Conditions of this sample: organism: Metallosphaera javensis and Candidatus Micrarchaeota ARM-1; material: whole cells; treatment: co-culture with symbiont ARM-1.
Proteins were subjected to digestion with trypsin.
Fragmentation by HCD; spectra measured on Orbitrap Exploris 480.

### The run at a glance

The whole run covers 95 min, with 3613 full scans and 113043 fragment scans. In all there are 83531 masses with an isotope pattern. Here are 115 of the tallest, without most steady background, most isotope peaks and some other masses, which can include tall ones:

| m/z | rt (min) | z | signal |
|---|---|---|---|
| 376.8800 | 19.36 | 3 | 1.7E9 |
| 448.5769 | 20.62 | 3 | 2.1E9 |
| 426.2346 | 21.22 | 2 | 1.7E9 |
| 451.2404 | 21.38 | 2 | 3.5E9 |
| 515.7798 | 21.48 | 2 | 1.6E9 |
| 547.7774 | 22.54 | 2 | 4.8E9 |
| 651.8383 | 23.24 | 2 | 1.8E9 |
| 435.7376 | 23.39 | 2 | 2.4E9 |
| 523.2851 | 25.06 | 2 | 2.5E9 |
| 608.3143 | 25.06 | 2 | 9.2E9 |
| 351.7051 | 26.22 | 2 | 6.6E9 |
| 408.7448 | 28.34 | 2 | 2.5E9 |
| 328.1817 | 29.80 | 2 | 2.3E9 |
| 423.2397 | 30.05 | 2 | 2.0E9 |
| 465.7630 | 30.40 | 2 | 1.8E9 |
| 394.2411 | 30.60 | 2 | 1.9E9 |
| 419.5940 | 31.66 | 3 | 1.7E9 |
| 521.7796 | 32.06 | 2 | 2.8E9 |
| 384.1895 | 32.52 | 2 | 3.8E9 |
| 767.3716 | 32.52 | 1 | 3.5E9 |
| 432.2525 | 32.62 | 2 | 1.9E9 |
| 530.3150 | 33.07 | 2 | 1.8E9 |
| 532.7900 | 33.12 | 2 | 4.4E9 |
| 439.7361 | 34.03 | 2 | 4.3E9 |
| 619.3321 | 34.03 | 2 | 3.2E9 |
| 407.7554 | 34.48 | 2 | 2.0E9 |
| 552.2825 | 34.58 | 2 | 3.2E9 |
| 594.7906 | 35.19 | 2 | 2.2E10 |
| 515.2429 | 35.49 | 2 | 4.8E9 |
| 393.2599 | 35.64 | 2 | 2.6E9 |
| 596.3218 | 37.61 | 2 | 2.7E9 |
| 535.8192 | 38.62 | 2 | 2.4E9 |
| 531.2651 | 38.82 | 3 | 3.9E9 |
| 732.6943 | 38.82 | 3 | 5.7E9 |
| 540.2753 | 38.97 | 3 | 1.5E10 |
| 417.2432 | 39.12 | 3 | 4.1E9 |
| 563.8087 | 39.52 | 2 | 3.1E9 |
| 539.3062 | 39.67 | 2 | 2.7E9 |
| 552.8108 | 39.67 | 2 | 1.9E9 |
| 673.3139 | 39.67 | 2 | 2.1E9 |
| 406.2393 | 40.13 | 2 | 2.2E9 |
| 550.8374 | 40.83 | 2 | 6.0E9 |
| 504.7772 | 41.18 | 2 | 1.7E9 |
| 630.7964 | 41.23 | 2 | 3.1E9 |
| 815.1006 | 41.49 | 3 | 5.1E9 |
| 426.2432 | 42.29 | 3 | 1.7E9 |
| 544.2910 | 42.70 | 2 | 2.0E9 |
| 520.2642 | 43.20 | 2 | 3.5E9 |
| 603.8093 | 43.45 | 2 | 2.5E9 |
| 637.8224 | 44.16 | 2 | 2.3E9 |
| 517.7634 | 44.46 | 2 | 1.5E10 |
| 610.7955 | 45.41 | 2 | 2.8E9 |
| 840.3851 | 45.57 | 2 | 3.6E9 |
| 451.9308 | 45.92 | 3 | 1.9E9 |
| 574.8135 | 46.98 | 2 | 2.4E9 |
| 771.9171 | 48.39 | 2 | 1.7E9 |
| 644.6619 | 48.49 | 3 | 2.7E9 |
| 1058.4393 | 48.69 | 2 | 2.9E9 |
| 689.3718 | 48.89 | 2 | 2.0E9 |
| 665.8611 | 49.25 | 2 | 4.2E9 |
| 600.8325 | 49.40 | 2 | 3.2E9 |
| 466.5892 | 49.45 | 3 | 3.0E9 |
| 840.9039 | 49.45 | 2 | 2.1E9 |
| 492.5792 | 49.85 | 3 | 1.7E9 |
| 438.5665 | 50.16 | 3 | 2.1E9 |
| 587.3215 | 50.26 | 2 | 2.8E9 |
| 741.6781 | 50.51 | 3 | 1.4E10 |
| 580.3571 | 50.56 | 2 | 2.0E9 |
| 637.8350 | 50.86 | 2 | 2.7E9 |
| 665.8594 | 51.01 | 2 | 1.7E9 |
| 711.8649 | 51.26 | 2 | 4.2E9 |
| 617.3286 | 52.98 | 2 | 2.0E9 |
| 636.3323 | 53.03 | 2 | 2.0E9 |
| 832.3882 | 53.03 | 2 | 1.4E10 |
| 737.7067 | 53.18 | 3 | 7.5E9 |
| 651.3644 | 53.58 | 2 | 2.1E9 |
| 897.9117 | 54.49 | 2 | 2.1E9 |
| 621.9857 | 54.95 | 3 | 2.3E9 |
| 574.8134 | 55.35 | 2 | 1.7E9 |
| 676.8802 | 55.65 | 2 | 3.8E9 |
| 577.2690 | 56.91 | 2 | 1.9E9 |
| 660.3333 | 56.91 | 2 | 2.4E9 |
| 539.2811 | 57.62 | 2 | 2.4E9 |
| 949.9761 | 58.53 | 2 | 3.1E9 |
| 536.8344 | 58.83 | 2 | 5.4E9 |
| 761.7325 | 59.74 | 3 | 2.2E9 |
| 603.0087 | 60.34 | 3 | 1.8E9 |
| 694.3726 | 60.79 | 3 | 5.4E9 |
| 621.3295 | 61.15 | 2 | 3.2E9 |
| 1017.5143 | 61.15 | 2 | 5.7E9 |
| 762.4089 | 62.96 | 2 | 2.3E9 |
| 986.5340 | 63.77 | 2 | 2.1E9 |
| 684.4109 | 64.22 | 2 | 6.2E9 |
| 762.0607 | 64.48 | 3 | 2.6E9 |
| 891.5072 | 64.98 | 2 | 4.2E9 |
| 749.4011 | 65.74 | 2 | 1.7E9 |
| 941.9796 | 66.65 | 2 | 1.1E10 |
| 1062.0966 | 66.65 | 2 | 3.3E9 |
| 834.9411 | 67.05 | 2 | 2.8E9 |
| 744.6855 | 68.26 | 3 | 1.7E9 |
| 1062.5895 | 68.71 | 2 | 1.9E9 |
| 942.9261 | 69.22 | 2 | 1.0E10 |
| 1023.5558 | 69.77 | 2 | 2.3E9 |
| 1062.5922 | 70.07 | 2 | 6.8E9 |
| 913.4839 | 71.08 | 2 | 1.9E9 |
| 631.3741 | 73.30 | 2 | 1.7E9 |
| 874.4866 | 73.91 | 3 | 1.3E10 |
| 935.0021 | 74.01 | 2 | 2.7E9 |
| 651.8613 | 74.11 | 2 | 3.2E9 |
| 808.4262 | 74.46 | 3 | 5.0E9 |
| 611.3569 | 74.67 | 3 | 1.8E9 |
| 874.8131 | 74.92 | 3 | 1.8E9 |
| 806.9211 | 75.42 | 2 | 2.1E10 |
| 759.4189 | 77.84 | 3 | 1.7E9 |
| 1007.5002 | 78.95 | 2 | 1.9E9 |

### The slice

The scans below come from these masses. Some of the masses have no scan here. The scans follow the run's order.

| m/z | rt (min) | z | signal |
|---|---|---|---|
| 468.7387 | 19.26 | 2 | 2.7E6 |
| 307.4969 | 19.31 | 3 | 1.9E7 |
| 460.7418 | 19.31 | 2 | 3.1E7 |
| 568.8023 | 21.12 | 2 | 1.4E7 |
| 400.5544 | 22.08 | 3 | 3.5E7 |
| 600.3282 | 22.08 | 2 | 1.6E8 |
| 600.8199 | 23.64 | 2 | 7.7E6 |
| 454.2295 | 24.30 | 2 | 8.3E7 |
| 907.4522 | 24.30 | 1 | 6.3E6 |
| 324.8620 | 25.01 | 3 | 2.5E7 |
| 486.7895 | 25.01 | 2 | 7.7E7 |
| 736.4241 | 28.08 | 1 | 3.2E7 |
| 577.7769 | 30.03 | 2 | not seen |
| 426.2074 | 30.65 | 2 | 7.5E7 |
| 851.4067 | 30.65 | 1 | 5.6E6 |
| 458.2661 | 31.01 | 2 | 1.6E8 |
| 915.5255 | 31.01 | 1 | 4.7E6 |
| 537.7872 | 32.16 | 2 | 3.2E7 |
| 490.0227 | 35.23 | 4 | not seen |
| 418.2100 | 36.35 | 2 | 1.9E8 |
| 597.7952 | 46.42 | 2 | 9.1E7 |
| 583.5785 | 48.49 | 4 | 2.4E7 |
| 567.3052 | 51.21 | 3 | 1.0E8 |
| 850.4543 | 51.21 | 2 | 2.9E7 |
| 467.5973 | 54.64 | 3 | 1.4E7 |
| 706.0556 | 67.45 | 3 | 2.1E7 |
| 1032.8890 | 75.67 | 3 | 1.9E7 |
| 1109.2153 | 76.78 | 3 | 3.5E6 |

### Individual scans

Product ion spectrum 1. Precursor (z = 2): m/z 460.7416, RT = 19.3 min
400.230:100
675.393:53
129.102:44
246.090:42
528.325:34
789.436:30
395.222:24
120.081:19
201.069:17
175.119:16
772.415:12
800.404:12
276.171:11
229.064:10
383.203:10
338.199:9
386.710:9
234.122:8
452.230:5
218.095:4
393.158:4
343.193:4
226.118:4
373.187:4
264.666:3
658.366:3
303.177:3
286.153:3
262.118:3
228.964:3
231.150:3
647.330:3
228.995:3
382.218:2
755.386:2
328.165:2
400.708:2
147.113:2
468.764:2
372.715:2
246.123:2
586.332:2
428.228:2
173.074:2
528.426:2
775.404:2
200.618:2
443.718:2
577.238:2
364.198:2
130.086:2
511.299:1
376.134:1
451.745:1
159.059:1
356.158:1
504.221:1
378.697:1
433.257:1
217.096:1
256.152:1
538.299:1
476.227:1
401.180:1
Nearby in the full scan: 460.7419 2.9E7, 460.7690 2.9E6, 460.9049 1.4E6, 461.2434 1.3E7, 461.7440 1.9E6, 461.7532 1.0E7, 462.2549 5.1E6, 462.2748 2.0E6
Fragment matches: 175.119 y1 +R, 303.177 y2 +Q, 400.230 y3 +P, 528.325 y4 +K, 264.666 y4(2+), 675.393 y5 +F, 338.199 y5(2+), 789.436 y6 +N, 395.222 y6(2+), 246.090 b2 +MN, 393.158 b3 +F, 286.153 y2-NH3, 382.218 y3-H2O, 383.203 y3-NH3, 511.299 y4-NH3, 256.152 y4-NH3(2+), 658.366 y5-NH3, 772.415 y6-NH3, 386.710 y6-NH3(2+), 229.064 b2-NH3, 376.134 b3-NH3, 218.095 a2, 452.230 prec-NH3(2+), 226.118 int PQ, 234.122 int NF-CO, 262.118 int NF, 276.171 int FK, 120.081 imm F
Match: MNFKPQR, probability 99%

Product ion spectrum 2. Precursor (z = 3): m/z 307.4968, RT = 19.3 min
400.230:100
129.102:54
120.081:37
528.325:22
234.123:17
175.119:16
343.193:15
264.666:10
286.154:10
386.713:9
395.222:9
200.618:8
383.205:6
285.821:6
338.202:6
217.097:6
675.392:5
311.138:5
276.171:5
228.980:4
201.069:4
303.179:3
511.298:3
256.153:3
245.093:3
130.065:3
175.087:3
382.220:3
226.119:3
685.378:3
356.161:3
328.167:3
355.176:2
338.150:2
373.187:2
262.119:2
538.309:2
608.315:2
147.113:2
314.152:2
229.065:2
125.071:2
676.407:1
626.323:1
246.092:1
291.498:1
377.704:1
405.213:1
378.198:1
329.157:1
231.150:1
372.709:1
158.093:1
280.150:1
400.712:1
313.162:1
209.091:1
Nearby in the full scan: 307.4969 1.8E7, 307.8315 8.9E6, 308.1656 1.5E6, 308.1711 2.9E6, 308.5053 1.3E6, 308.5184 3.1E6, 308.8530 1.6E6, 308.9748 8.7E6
The same neutral mass as scan 1, in a different charge state and at about the same time. Recurring here: scan 1's y1, y2, y3, y4, y4(2+), y5, y5(2+) and y6(2+).
Fragment matches: 175.119 y1 +R, 303.179 y2 +Q, 400.230 y3 +P, 200.618 y3(2+), 528.325 y4 +K, 264.666 y4(2+), 675.392 y5 +F, 338.202 y5(2+), 395.222 y6(2+) +N, 246.092 b2 +MN, 158.093 y1-NH3, 286.154 y2-NH3, 382.220 y3-H2O, 383.205 y3-NH3, 511.298 y4-NH3, 256.153 y4-NH3(2+), 386.713 y6-NH3(2+), 229.065 b2-NH3, 226.119 int PQ, 234.123 int NF-CO, 262.119 int NF, 276.171 int FK, 120.081 imm F
Match: MNFKPQR, probability 99%

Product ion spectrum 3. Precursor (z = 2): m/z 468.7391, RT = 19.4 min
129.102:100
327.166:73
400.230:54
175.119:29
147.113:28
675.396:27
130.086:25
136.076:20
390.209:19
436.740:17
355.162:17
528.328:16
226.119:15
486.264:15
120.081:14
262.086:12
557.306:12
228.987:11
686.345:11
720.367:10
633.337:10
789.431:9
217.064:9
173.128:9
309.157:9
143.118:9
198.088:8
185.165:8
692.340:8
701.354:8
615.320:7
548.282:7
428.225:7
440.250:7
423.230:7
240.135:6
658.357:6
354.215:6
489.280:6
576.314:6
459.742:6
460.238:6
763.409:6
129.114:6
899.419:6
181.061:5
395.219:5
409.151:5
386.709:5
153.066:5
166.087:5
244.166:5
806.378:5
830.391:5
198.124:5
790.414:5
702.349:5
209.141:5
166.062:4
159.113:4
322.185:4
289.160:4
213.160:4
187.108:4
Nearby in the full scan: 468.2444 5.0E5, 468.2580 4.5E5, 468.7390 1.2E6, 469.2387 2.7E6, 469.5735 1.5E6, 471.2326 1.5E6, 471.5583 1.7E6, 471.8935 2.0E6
Against scan 1, the neutral mass is about 16.00 Da heavier. Shared peaks include that scan's y1, y3, y4, y5, y6 and y6(2+). Shifted by that mass: that scan's b2 to 262.086, b3 to 409.151.
Fragment matches: 175.119 y1 +R, 400.230 y3 +PQ, 528.328 y4 +K, 675.396 y5 +F, 789.431 y6 +N, 395.219 y6(2+), 262.086 b2 +M(+15.99)N, 409.151 b3 +F, 658.357 y5-NH3, 386.709 y6-NH3(2+), 198.088 b2-CH4SO, 436.740 prec-CH4SO(2+), 459.742 prec-H2O(2+), 354.215 int KPQ, 120.081 imm F, 129.114 imm R
Match: M(+15.99)NFKPQR, probability 98%

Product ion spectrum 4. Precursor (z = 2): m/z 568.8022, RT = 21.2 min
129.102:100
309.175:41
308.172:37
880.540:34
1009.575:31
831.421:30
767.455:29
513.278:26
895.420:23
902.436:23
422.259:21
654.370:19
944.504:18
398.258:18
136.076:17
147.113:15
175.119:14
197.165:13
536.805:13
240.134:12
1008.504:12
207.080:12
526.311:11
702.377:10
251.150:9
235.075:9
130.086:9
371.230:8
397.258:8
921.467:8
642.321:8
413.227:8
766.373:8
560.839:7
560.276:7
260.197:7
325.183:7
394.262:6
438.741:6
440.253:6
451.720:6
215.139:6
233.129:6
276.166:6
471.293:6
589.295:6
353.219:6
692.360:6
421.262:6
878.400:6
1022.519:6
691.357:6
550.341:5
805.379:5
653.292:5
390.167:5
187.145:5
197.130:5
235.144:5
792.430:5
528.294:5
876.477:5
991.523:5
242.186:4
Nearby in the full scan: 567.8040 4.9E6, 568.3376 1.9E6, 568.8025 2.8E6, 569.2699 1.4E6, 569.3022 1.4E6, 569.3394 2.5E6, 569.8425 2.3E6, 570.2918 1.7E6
Fragment matches: 175.119 y1 +R, 276.166 y2 +T, 653.292 y5 +M(+15.99)ET, 766.373 y6 +L, 895.420 y7 +E, 1008.504 y8 +I, 242.186 b2 +KI, 371.230 b3 +E, 589.295 y5-CH4SO, 702.377 y6-CH4SO, 831.421 y7-CH4SO, 878.400 y7-NH3, 944.504 y8-CH4SO, 353.219 b3-H2O, 536.805 prec-CH4SO(2+)
Match: KIELM(+15.99)ETTR, probability 90%

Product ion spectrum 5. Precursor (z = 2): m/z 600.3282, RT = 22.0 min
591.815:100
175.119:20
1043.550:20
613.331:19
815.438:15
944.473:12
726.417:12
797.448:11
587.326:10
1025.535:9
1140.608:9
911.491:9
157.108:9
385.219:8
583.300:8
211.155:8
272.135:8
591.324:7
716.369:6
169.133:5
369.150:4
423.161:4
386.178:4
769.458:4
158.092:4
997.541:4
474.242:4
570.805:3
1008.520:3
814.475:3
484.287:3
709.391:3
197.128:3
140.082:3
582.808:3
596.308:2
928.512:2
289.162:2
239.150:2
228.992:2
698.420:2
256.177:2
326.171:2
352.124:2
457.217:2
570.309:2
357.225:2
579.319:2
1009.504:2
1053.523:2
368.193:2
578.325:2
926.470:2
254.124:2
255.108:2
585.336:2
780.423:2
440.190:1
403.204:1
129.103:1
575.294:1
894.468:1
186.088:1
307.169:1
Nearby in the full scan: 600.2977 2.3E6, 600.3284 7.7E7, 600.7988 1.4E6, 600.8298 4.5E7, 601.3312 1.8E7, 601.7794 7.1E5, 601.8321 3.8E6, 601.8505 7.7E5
Fragment matches: 175.119 y1 +R, 289.162 y2 +N, 403.204 y3 +N, 474.242 y4 +A, 587.326 y5 +I, 716.369 y6 +E, 815.438 y7 +V, 944.473 y8 +E, 1043.550 y9 +V, 256.177 b2 +RV, 385.219 b3 +E, 484.287 b4 +V, 613.331 b5 +E, 307.169 b5(2+), 726.417 b6 +I, 797.448 b7 +A, 911.491 b8 +N, 1025.535 b9 +N, 157.108 y1-H2O, 158.092 y1-NH3, 272.135 y2-NH3, 386.178 y3-NH3, 457.217 y4-NH3, 926.470 y8-H2O, 239.150 b2-NH3, 368.193 b3-NH3, 596.308 b5-NH3, 709.391 b6-NH3, 780.423 b7-NH3, 894.468 b8-NH3, 1008.520 b9-NH3, 357.225 a3, 585.336 a5, 698.420 a6, 769.458 a7, 997.541 a9, 591.324 prec-H2O(2+), 591.815 prec-NH3(2+), 186.088 int AN
Match: RVEVEIANNR, probability 99%

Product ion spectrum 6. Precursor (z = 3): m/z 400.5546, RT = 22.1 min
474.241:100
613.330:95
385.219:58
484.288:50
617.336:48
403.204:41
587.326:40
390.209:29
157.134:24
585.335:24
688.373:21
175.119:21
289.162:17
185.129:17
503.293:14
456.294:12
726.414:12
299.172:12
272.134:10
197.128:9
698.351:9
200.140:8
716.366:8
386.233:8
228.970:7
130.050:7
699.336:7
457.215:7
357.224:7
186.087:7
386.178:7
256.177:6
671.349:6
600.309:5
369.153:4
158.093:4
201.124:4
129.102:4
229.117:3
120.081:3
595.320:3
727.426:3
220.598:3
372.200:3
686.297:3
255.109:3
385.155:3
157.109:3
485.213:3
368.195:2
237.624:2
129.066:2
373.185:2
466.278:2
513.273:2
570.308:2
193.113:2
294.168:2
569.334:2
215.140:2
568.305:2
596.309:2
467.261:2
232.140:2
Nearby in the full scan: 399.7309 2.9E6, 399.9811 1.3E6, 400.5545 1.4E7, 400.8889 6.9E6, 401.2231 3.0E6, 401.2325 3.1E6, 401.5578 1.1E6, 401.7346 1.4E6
Same neutral mass as scan 5, in a different charge state and at about the same time. The peaks in common include that scan's b5, b6, y1, y2, y3, y4, y5 and y6.
Fragment matches: 175.119 y1 +R, 289.162 y2 +N, 403.204 y3 +N, 474.241 y4 +A, 237.624 y4(2+), 587.326 y5 +I, 294.168 y5(2+), 716.366 y6 +E, 256.177 b2 +RV, 385.219 b3 +E, 193.113 b3(2+), 484.288 b4 +V, 613.330 b5 +E, 726.414 b6 +I, 513.273 b9(2+) +ANN, 157.109 y1-H2O, 158.093 y1-NH3, 272.134 y2-NH3, 386.178 y3-NH3, 457.215 y4-NH3, 698.351 y6-H2O, 699.336 y6-NH3, 120.081 b2-NH3(2+), 368.195 b3-NH3, 466.278 b4-H2O, 467.261 b4-NH3, 595.320 b5-H2O, 596.309 b5-NH3, 357.224 a3, 456.294 a4, 585.335 a5, 157.134 int IA-CO, 185.129 int IA, 186.087 int AN, 201.124 int VE-CO, 229.117 int VE, 299.172 int IAN
Match: RVEVEIANNR, probability 99%

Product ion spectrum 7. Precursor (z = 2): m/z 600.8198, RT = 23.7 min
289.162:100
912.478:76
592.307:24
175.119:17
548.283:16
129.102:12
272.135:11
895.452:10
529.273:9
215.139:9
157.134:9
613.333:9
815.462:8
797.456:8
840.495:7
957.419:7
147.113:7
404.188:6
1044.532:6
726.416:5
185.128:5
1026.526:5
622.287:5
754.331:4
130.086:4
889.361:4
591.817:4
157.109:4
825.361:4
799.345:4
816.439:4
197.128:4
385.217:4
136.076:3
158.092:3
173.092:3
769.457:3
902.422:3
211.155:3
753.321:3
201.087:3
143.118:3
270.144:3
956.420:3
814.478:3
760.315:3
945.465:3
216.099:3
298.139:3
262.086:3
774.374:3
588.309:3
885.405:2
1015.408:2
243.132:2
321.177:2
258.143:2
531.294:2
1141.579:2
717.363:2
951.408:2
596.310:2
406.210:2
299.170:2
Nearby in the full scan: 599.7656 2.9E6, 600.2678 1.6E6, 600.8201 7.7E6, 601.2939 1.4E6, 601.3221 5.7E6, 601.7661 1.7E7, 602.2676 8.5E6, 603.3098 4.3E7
Compared with scan 6, this peptide measures about 0.98 Da heavier. Shared peaks include scan 6's b3, b5, b6, y1 and y2. Shifted by that mass: that scan's y3 to 404.188, y5 to 588.309, y6 to 717.363.
Fragment matches: 175.119 y1 +R, 289.162 y2 +N, 404.188 y3 +N(+0.98), 588.309 y5 +IA, 717.363 y6 +E, 945.465 y8 +EV, 1044.532 y9 +V, 385.217 b3 +RVE, 613.333 b5 +VE, 726.416 b6 +I, 797.456 b7 +A, 912.478 b8 +N(+0.98), 1026.526 b9 +N, 157.109 y1-H2O, 158.092 y1-NH3, 272.135 y2-NH3, 596.310 b5-NH3, 895.452 b8-NH3, 769.457 a7, 591.817 prec-H2O(2+), 592.307 prec-NH3(2+), 157.134 int IA-CO, 185.128 int IA, 215.139 int EI-CO, 243.132 int EI
Match: RVEVEIAN(+0.98)NR, probability 99%

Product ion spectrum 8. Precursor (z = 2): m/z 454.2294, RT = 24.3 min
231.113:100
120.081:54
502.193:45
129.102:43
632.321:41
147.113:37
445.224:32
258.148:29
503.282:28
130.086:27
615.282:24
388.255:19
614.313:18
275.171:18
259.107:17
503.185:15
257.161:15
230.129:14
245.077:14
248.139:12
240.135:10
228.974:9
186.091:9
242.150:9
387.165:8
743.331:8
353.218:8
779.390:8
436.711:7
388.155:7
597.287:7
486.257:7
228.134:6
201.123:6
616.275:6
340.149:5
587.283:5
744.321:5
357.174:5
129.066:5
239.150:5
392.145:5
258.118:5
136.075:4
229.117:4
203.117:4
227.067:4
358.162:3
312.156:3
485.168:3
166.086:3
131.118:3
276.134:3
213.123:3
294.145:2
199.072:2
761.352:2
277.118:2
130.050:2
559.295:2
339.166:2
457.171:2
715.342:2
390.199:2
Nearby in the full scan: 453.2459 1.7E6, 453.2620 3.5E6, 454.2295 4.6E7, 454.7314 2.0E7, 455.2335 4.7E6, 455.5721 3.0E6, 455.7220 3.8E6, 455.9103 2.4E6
Fragment matches: 147.113 y1 +K, 275.171 y2 +Q, 388.255 y3 +L, 503.282 y4 +D, 632.321 y5 +E, 779.390 y6 +F, 390.199 y6(2+), 276.134 b2 +QF, 761.352 b6, 129.102 y1-H2O, 130.086 y1-NH3, 257.161 y2-H2O, 486.257 y4-NH3, 614.313 y5-H2O, 259.107 b2-NH3, 387.165 b3-H2O, 502.193 b4-H2O, 615.282 b5-H2O, 743.331 b6-H2O, 744.321 b6-NH3, 248.139 a2, 445.224 prec-H2O(2+), 201.123 int DL-CO, 227.067 int ED-H2O, 229.117 int DL, 242.150 int LQ, 245.077 int ED, 277.118 int FE, 340.149 int EDL-H2O, 357.174 int DLQ, 358.162 int EDL, 392.145 int FED, 120.081 imm F
Match: QFEDLQK, probability 98%

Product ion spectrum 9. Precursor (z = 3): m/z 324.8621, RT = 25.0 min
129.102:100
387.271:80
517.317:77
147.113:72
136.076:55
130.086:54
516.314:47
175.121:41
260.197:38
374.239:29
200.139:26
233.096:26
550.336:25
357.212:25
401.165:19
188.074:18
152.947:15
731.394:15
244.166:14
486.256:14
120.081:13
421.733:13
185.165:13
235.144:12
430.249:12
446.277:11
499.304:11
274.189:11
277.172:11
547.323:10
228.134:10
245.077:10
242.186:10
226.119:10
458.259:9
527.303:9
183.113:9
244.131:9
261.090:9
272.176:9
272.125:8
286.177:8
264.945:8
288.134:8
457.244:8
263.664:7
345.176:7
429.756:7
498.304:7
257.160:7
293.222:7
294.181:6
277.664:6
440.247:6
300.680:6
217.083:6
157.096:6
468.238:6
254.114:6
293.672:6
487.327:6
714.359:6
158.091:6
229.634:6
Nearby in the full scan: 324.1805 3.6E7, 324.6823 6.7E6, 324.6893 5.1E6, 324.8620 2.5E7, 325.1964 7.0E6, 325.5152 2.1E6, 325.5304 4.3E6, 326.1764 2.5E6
Fragment matches: 147.113 y1 +K, 260.197 y2 +L, 374.239 y3 +N, 487.327 y4 +I, 244.166 y4(2+), 430.249 y7(2+) +EDK, 486.256 b4, 129.102 y1-H2O, 130.086 y1-NH3, 242.186 y2-H2O, 357.212 y3-NH3, 421.733 y7-NH3(2+), 458.259 a4
Match: IEDKINLK, probability 99%

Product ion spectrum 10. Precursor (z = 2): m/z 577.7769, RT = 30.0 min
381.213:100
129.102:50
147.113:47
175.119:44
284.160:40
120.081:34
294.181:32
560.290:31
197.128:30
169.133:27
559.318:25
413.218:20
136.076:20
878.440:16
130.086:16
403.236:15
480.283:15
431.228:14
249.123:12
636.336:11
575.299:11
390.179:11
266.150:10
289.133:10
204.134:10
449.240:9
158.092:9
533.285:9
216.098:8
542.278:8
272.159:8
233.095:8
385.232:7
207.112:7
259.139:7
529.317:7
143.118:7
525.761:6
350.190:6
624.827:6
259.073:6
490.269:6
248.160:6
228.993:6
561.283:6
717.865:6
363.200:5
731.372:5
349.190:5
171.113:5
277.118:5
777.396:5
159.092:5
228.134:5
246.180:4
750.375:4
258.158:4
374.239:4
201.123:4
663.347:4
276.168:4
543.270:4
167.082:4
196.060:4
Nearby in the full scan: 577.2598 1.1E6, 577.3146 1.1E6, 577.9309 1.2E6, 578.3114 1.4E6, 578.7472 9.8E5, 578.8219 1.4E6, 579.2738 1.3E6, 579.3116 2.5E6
Fragment matches: 147.113 y1 +K, 294.181 y2 +F, 381.213 y3 +S, 636.336 y6 +PTG, 750.375 y7 +N, 878.440 y9 +GA, 277.118 b2 +FE, 129.102 y1-H2O, 130.086 y1-NH3, 276.168 y2-H2O, 363.200 y3-H2O, 249.123 a2, 120.081 imm F
Match: FEGANPTGSFK, probability 99%

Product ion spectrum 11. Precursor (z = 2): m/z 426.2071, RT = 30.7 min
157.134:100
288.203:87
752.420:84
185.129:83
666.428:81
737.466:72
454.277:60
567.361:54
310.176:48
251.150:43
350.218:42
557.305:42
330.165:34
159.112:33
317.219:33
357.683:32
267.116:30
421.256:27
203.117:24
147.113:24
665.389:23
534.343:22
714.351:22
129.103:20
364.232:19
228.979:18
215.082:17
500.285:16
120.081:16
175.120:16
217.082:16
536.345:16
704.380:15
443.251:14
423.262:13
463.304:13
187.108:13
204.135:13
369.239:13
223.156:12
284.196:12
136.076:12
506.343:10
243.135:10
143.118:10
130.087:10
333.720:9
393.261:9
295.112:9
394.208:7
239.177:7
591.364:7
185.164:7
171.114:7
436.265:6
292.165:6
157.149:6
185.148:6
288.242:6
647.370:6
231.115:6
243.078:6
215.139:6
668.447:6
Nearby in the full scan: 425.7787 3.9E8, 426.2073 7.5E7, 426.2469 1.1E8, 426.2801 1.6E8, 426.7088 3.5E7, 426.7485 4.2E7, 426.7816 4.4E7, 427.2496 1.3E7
Fragment matches: 175.120 y1 +R, 288.203 y2 +I, 500.285 y4 +PD, 557.305 y5 +G, 704.380 y6 +F, 295.112 b2 +M(+15.99)F, 231.115 b2-CH4SO, 267.116 a2, 394.208 prec-CH4SO(2+), 120.081 imm F
Match: M(+15.99)FGPDIR, probability 90%

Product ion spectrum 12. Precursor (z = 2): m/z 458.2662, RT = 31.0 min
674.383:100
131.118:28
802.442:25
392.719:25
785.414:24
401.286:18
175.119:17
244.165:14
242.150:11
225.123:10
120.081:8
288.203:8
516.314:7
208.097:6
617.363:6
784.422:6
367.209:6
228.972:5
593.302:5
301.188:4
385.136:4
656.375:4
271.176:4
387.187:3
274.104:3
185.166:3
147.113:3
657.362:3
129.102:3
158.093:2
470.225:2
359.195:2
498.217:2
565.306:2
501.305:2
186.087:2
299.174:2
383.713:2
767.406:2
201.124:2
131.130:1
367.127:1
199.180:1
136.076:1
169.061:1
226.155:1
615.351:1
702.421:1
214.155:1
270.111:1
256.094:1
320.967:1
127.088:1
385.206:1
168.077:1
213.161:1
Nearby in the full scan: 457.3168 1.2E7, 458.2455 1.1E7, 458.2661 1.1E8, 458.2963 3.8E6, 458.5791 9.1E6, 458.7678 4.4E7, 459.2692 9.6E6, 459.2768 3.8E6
Fragment matches: 175.119 y1 +R, 288.203 y2 +I, 401.286 y3 +I, 516.314 y4 +D, 617.363 y5 +T, 674.383 y6 +G, 802.442 y7 +Q, 242.150 b2 +LQ, 299.174 b3 +G, 158.093 y1-NH3, 656.375 y6-H2O, 657.362 y6-NH3, 785.414 y7-NH3, 392.719 y7-H2O(2+), 225.123 b2-NH3, 498.217 b5-NH3, 214.155 a2, 271.176 a3, 186.087 int QG, 256.094 int GTD-H2O, 274.104 int GTD, 387.187 int GTDI
Match: LQGTDIIR, probability 99%

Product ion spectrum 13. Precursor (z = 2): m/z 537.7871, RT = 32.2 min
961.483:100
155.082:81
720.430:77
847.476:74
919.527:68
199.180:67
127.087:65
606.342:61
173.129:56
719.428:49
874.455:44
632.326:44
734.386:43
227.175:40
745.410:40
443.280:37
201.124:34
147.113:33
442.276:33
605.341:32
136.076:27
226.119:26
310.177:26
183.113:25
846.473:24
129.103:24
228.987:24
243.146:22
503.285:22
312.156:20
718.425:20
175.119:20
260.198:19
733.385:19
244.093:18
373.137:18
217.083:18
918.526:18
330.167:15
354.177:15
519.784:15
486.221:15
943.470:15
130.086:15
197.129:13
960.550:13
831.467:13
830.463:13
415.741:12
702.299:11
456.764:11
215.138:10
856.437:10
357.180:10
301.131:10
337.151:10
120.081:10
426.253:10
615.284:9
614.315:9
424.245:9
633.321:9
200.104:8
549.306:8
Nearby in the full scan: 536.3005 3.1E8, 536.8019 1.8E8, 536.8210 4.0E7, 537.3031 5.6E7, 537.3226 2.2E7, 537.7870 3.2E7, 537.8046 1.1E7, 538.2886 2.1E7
Fragment matches: 147.113 y1 +K, 260.198 y2 +I, 503.285 y4 +NE, 632.326 y5 +E, 745.410 y6 +I, 874.455 y7 +E, 961.483 y8 +S, 201.124 b2 +LS, 330.167 b3 +E, 129.103 y1-H2O, 130.086 y1-NH3, 614.315 y5-H2O, 856.437 y7-H2O, 943.470 y8-H2O, 183.113 b2-H2O, 312.156 b3-H2O, 173.129 a2, 357.180 int IEN, 373.137 int ENE, 486.221 int EIEN
Match: LSEIENEIK, probability 99%
Likely co-fragmented peptide: GPAQIYPAVR/2 at m/z 536.30, with 155.082 b2, 175.119 y1, 226.119 b3, 354.177 b4, 442.276 y4, 605.341 y5, 718.425 y6

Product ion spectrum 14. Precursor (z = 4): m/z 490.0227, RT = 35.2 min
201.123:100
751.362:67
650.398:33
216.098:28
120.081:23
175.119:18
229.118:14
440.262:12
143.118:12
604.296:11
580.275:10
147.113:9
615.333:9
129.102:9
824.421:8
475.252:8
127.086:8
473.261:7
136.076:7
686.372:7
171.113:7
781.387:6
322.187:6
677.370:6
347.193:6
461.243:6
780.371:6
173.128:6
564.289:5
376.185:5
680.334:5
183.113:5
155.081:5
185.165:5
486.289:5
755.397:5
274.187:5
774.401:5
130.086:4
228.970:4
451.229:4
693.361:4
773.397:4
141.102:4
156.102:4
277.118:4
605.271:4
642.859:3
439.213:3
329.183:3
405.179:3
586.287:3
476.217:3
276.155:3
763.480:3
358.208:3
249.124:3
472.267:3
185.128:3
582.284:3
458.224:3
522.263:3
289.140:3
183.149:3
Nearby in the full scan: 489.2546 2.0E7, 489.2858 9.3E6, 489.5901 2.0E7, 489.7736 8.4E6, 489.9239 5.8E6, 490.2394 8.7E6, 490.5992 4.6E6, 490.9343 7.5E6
Fragment matches: 147.113 y1 +K, 358.208 y4 +PGG, 642.859 y13(2+), 686.372 y14(2+) +S, 171.113 b2 +GL, 129.102 y1-H2O, 130.086 y1-NH3, 677.370 y14-H2O(2+), 143.118 a2, 136.076 imm Y
Match: GLVVQSSGYALHLSGKPGGK selected as M+2, probability 55% or anything else, probability 45%

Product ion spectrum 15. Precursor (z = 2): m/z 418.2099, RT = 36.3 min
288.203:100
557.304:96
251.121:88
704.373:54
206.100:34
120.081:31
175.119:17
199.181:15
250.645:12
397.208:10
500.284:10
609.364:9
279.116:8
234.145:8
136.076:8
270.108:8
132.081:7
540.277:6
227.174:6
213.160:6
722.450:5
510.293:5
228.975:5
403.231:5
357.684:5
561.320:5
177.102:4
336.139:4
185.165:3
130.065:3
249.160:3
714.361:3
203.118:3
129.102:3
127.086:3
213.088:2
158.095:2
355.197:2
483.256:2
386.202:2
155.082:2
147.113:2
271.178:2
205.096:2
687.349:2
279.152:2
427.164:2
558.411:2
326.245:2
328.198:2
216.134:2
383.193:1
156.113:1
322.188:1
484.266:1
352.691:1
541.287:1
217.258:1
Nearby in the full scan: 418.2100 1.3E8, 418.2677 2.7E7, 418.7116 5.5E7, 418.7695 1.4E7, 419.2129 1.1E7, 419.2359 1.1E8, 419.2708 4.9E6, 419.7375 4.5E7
Against scan 11, the neutral mass is about 15.99 Da lighter. Recurring here: that scan's y1, y2, y4, y5 and y6. Shifted by that mass: scan 11's b2 to 279.116.
Fragment matches: 175.119 y1 +R, 288.203 y2 +I, 403.231 y3 +D, 500.284 y4 +P, 250.645 y4(2+), 557.304 y5 +G, 279.152 y5(2+), 704.373 y6 +F, 352.691 y6(2+), 279.116 b2 +MF, 336.139 b3 +G, 158.095 y1-NH3, 271.178 y2-NH3, 386.202 y3-NH3, 483.256 y4-NH3, 540.277 y5-NH3, 687.349 y6-NH3, 251.121 a2, 127.086 int GP-CO, 155.082 int GP, 177.102 int FG-CO, 205.096 int FG, 213.088 int PD, 270.108 int GPD, 383.193 int GPDI, 120.081 imm F
Match: MFGPDIR, probability 99%

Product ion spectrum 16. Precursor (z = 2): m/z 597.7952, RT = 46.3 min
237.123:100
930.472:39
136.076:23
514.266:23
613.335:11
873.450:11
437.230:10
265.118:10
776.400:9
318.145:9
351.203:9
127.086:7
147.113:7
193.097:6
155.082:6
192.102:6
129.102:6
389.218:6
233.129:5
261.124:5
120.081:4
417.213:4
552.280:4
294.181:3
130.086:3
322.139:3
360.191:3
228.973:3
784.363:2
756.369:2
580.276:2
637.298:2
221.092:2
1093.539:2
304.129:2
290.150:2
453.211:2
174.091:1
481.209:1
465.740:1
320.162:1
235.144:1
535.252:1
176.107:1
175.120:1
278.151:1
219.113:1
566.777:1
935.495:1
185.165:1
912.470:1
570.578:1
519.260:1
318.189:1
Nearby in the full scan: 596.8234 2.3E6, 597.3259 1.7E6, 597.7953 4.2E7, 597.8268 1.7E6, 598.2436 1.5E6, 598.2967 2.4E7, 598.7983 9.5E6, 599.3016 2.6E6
Fragment matches: 147.113 y1 +K, 294.181 y2 +F, 351.203 y3 +G, 514.266 y4 +Y, 613.335 y5 +V, 776.400 y6 +Y, 873.450 y7 +P, 437.230 y7(2+), 930.472 y8 +G, 465.740 y8(2+), 1093.539 y9 +Y, 265.118 b2 +TY, 322.139 b3 +G, 129.102 y1-H2O, 130.086 y1-NH3, 304.129 b3-H2O, 237.123 a2, 127.086 int GP-CO, 155.082 int GP, 193.097 int YG-CO, 221.092 int YG, 233.129 int PY-CO, 261.124 int PY, 318.145 int YGP, 320.162 int VYG, 360.191 int PYV, 417.213 int GPYV, 481.209 int YGPY, 580.276 int PYVYG, 120.081 imm F, 136.076 imm Y
Match: TYGPYVYGFK, probability 99%

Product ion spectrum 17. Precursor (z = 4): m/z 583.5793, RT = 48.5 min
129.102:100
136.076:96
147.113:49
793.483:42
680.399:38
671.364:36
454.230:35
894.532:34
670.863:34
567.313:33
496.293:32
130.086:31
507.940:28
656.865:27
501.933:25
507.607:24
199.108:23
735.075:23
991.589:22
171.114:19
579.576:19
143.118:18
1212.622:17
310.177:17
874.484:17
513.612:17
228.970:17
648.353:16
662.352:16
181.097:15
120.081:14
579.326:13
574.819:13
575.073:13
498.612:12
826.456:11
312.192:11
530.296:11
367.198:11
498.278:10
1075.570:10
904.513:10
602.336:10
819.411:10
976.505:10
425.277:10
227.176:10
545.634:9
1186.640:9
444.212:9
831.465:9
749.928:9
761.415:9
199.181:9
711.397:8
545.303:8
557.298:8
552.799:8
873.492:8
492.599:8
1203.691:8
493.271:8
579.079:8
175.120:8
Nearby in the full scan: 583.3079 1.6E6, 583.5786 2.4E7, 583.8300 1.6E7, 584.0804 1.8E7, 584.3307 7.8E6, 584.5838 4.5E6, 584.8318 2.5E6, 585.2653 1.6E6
Fragment matches: 147.113 y1 +K, 310.177 y2 +Y, 367.198 y3 +G, 454.230 y4 +S, 567.313 y5 +I, 680.399 y6 +I, 793.483 y7 +I, 894.532 y8 +T, 991.589 y9 +P, 496.293 y9(2+), 749.928 y13(2+), 831.465 y14(2+) +Y, 711.397 y18(3+), 735.075 y19(3+) +A, 444.212 b4, 557.298 b5 +L, 552.799 b9(2+), 602.336 b10(2+) +V, 670.863 b11(2+) +H, 513.612 b13(3+) +PT, 826.456 b14(2+) +I, 129.102 y1-H2O, 130.086 y1-NH3, 1186.640 b10-NH3, 662.352 b11-NH3(2+), 874.484 b15-NH3(2+), 579.079 prec-H2O(4+), 579.326 prec-NH3(4+), 171.114 int PT-CO, 181.097 int PT-H2O, 199.108 int PT, 199.181 int LL-CO, 227.176 int LL, 312.192 int PTI, 425.277 int PTII, 136.076 imm Y, 579.576 prec-NH3(4+) isotope, 671.364 b11(2+) isotope
Match: KAEDLLYK(+14.02)EVHPTIIISGYK, probability 65% or KAEDLLYKE(+14.02)VHPTIIISGYK, probability 20%
Localization is not certain.

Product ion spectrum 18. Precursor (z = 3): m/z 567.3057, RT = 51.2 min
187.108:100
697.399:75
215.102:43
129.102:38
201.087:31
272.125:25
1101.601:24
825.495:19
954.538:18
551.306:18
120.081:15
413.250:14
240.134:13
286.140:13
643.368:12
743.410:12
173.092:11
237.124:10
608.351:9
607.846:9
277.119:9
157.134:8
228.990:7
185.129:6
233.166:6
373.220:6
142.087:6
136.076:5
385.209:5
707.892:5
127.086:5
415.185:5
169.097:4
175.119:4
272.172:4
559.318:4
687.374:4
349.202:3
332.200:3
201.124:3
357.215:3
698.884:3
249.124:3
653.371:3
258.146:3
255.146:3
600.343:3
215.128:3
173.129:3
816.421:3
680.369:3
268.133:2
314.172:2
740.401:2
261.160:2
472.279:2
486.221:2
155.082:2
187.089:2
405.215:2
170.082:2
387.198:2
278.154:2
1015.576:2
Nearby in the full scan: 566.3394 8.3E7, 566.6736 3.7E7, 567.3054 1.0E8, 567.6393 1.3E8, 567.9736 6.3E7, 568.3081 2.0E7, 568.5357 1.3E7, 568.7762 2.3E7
Fragment matches: 175.119 y1 +R, 272.172 y2 +P, 373.220 y3 +T, 600.343 y5 +NI, 697.399 y6 +P, 349.202 y6(2+), 825.495 y7 +K, 413.250 y7(2+), 954.538 y8 +E, 1101.601 y9 +F, 551.306 y9(2+), 607.846 y10(2+) +I, 643.368 y11(2+) +A, 707.892 y12(2+) +E, 743.410 y13(2+) +A, 215.102 b2 +DV, 286.140 b3 +A, 415.185 b4 +E, 486.221 b5 +A, 255.146 y2-NH3, 680.369 y6-NH3, 698.884 y12-H2O(2+), 268.133 b3-H2O, 187.108 a2, 258.146 a3, 157.134 int AI-CO, 173.092 int AE-CO, 185.129 int AI, 201.087 int AE, 233.166 int IF-CO, 249.124 int FE-CO, 261.160 int IF, 272.125 int AEA, 277.119 int FE, 314.172 int EAI, 332.200 int AIF, 385.209 int AEAI, 405.215 int FEK, 120.081 imm F, 608.351 y10(2+) isotope
Match: DVAEAIFEKPNITPR, probability 99%

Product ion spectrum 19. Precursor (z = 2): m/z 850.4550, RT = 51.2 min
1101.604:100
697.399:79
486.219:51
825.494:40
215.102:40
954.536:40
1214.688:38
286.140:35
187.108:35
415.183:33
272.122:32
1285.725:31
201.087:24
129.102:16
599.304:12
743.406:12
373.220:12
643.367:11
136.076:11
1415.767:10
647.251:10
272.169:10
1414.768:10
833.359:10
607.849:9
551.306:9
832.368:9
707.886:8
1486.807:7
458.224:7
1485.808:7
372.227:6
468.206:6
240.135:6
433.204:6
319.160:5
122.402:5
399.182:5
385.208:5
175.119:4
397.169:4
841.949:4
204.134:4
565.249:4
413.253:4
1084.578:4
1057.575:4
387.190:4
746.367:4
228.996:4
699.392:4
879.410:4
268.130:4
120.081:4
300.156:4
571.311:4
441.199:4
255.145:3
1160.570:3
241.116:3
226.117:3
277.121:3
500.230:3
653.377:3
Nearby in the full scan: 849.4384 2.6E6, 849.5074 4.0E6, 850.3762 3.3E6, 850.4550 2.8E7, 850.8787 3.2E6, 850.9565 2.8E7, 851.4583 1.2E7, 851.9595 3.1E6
Same neutral mass as scan 18, at another charge and at about the same time. The peaks in common include that scan's y7(2+), y8, y9, y9(2+), y10(2+), y11(2+), y12(2+) and y13(2+).
Fragment matches: 175.119 y1 +R, 272.169 y2 +P, 373.220 y3 +T, 697.399 y6 +PNI, 825.494 y7 +K, 413.253 y7(2+), 954.536 y8 +E, 1101.604 y9 +F, 551.306 y9(2+), 1214.688 y10 +I, 607.849 y10(2+), 1285.725 y11 +A, 643.367 y11(2+), 1414.768 y12 +E, 707.886 y12(2+), 1485.808 y13 +A, 743.406 y13(2+), 215.102 b2 +DV, 286.140 b3 +A, 415.183 b4 +E, 486.219 b5 +A, 599.304 b6 +I, 746.367 b7 +F, 255.145 y2-NH3, 1084.578 y9-NH3, 268.130 b3-H2O, 397.169 b4-H2O, 468.206 b5-H2O, 187.108 a2, 387.190 a4, 458.224 a5, 571.311 a6, 201.087 int AE, 272.122 int AEA, 277.121 int FE, 300.156 int VAE, 385.208 int AEAI, 120.081 imm F, 1415.767 y12 isotope, 1486.807 y13 isotope
Match: DVAEAIFEKPNITPR, probability 99%

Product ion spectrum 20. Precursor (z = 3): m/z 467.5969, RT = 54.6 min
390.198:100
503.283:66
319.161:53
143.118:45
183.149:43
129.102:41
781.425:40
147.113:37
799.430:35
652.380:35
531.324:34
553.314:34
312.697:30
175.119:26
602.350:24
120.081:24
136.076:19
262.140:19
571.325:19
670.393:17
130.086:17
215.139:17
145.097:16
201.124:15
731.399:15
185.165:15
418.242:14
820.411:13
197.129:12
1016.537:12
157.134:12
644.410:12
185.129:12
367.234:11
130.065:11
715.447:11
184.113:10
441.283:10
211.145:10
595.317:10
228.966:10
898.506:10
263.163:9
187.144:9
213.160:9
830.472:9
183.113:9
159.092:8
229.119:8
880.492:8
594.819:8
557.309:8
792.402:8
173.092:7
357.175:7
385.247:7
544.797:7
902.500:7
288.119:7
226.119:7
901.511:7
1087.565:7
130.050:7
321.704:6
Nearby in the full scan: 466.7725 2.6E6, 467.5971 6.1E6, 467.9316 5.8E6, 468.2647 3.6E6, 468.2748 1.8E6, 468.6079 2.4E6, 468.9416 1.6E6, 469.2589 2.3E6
Fragment matches: 147.113 y1 +K, 262.140 y2 +D, 319.161 y3 +G, 390.198 y4 +A, 503.283 y5 +L, 602.350 y6 +V, 731.399 y7 +E, 830.472 y8 +V, 1016.537 y9 +W, 385.247 b3 +EIK(+14.02), 571.325 b4 +W, 670.393 b5 +V, 799.430 b6 +E, 898.506 b7 +V, 129.102 y1-H2O, 130.086 y1-NH3, 367.234 b3-H2O, 553.314 b4-H2O, 652.380 b5-H2O, 781.425 b6-H2O, 880.492 b7-H2O, 215.139 a2, 157.134 int LA-CO, 185.129 int LA, 185.165 int VL-CO, 201.124 int VE-CO, 213.160 int VL, 229.119 int VE, 357.175 int LAGD, 557.309 int K(+14.02)WVE, 159.092 imm W
Match: EIK(+14.02)WVEVLAGDK, probability 70% or E(+14.02)IKWVEVLAGDK, probability 15%
Localization is not certain.

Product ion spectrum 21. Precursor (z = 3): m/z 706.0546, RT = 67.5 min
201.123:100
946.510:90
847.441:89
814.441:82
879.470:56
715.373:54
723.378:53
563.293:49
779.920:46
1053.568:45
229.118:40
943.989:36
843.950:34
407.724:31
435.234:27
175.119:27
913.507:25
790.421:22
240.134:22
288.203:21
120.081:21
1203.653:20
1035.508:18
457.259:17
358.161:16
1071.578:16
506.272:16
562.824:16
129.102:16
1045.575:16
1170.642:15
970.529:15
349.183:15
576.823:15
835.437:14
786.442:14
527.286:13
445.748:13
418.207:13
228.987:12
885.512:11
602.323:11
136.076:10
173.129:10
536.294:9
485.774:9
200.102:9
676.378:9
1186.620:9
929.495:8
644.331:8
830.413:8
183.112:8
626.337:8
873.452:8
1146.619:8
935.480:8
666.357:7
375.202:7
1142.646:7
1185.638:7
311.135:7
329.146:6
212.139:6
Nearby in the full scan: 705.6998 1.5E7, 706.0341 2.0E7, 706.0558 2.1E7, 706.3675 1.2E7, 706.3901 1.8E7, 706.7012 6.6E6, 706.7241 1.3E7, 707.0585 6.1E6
Fragment matches: 175.119 y1 +R, 435.234 y3 +PY, 506.272 y4 +A, 563.293 y5 +G, 676.378 y6 +L, 790.421 y7 +N, 847.441 y8 +G, 946.510 y9 +V, 1045.575 y10 +V, 1146.619 y11 +T, 1203.653 y12 +G, 602.323 y12(2+), 644.331 b6, 715.373 b7 +A, 814.441 b8 +V, 407.724 b8(2+), 913.507 b9 +V, 457.259 b9(2+), 970.529 b10 +G, 485.774 b10(2+), 1071.578 b11 +T, 536.294 b11(2+), 1170.642 b12 +V, 418.207 y3-NH3, 830.413 y8-NH3, 1185.638 y12-H2O, 1186.620 y12-NH3, 349.183 b7-H2O(2+), 1053.568 b11-H2O, 527.286 b11-H2O(2+), 576.823 b12-H2O(2+), 786.442 a8, 885.512 a9, 1142.646 a12, 173.129 int TV-CO, 183.112 int TV-H2O, 201.123 int TV, 136.076 imm Y
Match: RDGTITAVVGTVVGNLGAPYR, probability 99%

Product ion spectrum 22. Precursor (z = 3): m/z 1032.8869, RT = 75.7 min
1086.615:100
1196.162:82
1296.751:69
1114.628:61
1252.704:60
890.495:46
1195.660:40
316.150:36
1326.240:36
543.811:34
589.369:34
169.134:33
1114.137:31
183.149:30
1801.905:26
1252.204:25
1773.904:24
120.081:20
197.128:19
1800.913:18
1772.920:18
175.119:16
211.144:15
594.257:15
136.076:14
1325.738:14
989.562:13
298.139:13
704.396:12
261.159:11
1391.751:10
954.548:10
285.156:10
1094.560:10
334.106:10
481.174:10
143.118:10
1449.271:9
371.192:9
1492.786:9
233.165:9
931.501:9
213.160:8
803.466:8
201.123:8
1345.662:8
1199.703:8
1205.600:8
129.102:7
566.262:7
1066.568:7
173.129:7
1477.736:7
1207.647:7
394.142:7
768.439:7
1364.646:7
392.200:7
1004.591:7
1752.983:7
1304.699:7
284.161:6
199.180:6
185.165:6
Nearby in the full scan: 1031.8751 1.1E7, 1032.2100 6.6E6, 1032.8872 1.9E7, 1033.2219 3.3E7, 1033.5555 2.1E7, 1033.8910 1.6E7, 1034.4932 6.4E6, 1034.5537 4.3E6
Fragment matches: 175.119 y1 +R, 589.369 y5, 704.396 y6 +D, 803.466 y7 +V, 890.495 y8 +S, 989.562 y9 +V, 1086.615 y10 +P, 543.811 y10(2+), 1199.703 y11 +L, 1296.751 y12 +P, 954.548 y18(2+), 1114.137 y21(2+) +YGV, 1195.660 y22(2+) +Y, 1252.204 y23(2+) +L, 1325.738 y24(2+) +F, 201.123 b2 +IS, 316.150 b3 +D, 594.257 b5 +MF, 1345.662 b11, 1800.913 b16, 768.439 y15-H2O(2+), 298.139 b3-H2O, 173.129 a2, 566.262 a5, 169.134 int VP-CO, 183.149 int PL-CO, 197.128 int VP, 211.144 int PL, 233.165 int FL-CO, 261.159 int FL, 284.161 int PVS, 334.106 int SDM, 392.200 int MFL, 394.142 int DMF, 481.174 int SDMF, 120.081 imm F, 136.076 imm Y, 1196.162 y22(2+) isotope, 1252.704 y23(2+) isotope, 1326.240 y24(2+) isotope, 1801.905 b16 isotope
Match: ISDMFLYYGVRPTTGVPLPVSVDSLITR, probability 99%

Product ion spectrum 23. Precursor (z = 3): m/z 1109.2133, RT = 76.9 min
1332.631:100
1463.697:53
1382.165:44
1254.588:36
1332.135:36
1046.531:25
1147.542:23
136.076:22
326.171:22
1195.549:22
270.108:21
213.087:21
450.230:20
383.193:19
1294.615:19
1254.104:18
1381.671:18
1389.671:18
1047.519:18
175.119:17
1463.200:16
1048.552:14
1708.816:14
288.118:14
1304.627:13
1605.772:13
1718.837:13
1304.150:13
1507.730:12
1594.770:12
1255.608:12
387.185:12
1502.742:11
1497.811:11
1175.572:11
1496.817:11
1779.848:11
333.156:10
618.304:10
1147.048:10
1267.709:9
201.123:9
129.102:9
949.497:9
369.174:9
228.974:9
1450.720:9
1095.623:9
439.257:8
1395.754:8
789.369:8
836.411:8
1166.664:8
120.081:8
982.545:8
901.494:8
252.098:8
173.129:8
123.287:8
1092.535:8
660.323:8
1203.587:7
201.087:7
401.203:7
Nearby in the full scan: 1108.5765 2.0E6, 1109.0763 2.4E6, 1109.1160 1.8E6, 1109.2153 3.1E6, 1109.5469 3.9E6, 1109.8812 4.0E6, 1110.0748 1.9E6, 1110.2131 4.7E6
Fragment matches: 175.119 y1 +R, 450.230 y4 +STS, 836.411 y8, 949.497 y9 +L, 1048.552 y10 +V, 1147.048 y20(2+), 1203.587 y21(2+) +L, 1254.104 y22(2+) +T, 1332.135 y24(2+) +GV, 1381.671 y25(2+) +V, 1463.200 y26(2+) +Y, 201.087 b2 +EA, 288.118 b3 +S, 401.203 b4 +I, 1294.615 y23-H2O(2+), 270.108 b3-H2O, 383.193 b4-H2O, 387.185 int TVAD, 120.081 imm F, 136.076 imm Y, 1147.542 y20(2+) isotope, 1332.631 y24(2+) isotope, 1382.165 y25(2+) isotope, 1463.697 y26(2+) isotope
Match: EASIYVGVTLAEYFRDQGYDVLTVADSTSR, probability 90%

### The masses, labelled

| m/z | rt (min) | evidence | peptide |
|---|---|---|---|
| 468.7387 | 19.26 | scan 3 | M(+15.99)NFKPQR |
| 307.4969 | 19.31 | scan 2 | MNFKPQR |
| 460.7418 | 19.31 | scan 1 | MNFKPQR |
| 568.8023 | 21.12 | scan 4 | KIELM(+15.99)ETTR |
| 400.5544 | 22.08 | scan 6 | RVEVEIANNR |
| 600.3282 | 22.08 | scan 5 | RVEVEIANNR |
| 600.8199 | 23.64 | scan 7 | RVEVEIAN(+0.98)NR |
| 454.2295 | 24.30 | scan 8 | QFEDLQK |
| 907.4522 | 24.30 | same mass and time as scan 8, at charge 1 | QFEDLQK |
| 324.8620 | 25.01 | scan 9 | IEDKINLK |
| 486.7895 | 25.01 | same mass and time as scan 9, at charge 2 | IEDKINLK |
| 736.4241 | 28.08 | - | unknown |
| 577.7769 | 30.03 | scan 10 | FEGANPTGSFK |
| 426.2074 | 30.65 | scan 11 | M(+15.99)FGPDIR |
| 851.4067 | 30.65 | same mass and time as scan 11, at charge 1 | M(+15.99)FGPDIR |
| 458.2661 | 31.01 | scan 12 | LQGTDIIR |
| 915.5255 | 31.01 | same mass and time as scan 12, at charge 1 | LQGTDIIR |
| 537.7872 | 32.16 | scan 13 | LSEIENEIK |
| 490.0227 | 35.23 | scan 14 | GLVVQSSGYALHLSGKPGGK selected as M+2 (uncertain) |
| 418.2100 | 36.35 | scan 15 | MFGPDIR |
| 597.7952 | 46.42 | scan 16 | TYGPYVYGFK |
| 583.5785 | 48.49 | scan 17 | KAEDLLYK(+14.02)EVHPTIIISGYK (site uncertain) |
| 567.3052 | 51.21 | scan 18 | DVAEAIFEKPNITPR |
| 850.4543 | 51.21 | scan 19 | DVAEAIFEKPNITPR |
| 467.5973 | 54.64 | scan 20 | EIK(+14.02)WVEVLAGDK (site uncertain) |
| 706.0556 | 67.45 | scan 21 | RDGTITAVVGTVVGNLGAPYR |
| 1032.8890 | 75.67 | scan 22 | ISDMFLYYGVRPTTGVPLPVSVDSLITR |
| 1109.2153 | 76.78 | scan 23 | EASIYVGVTLAEYFRDQGYDVLTVADSTSR |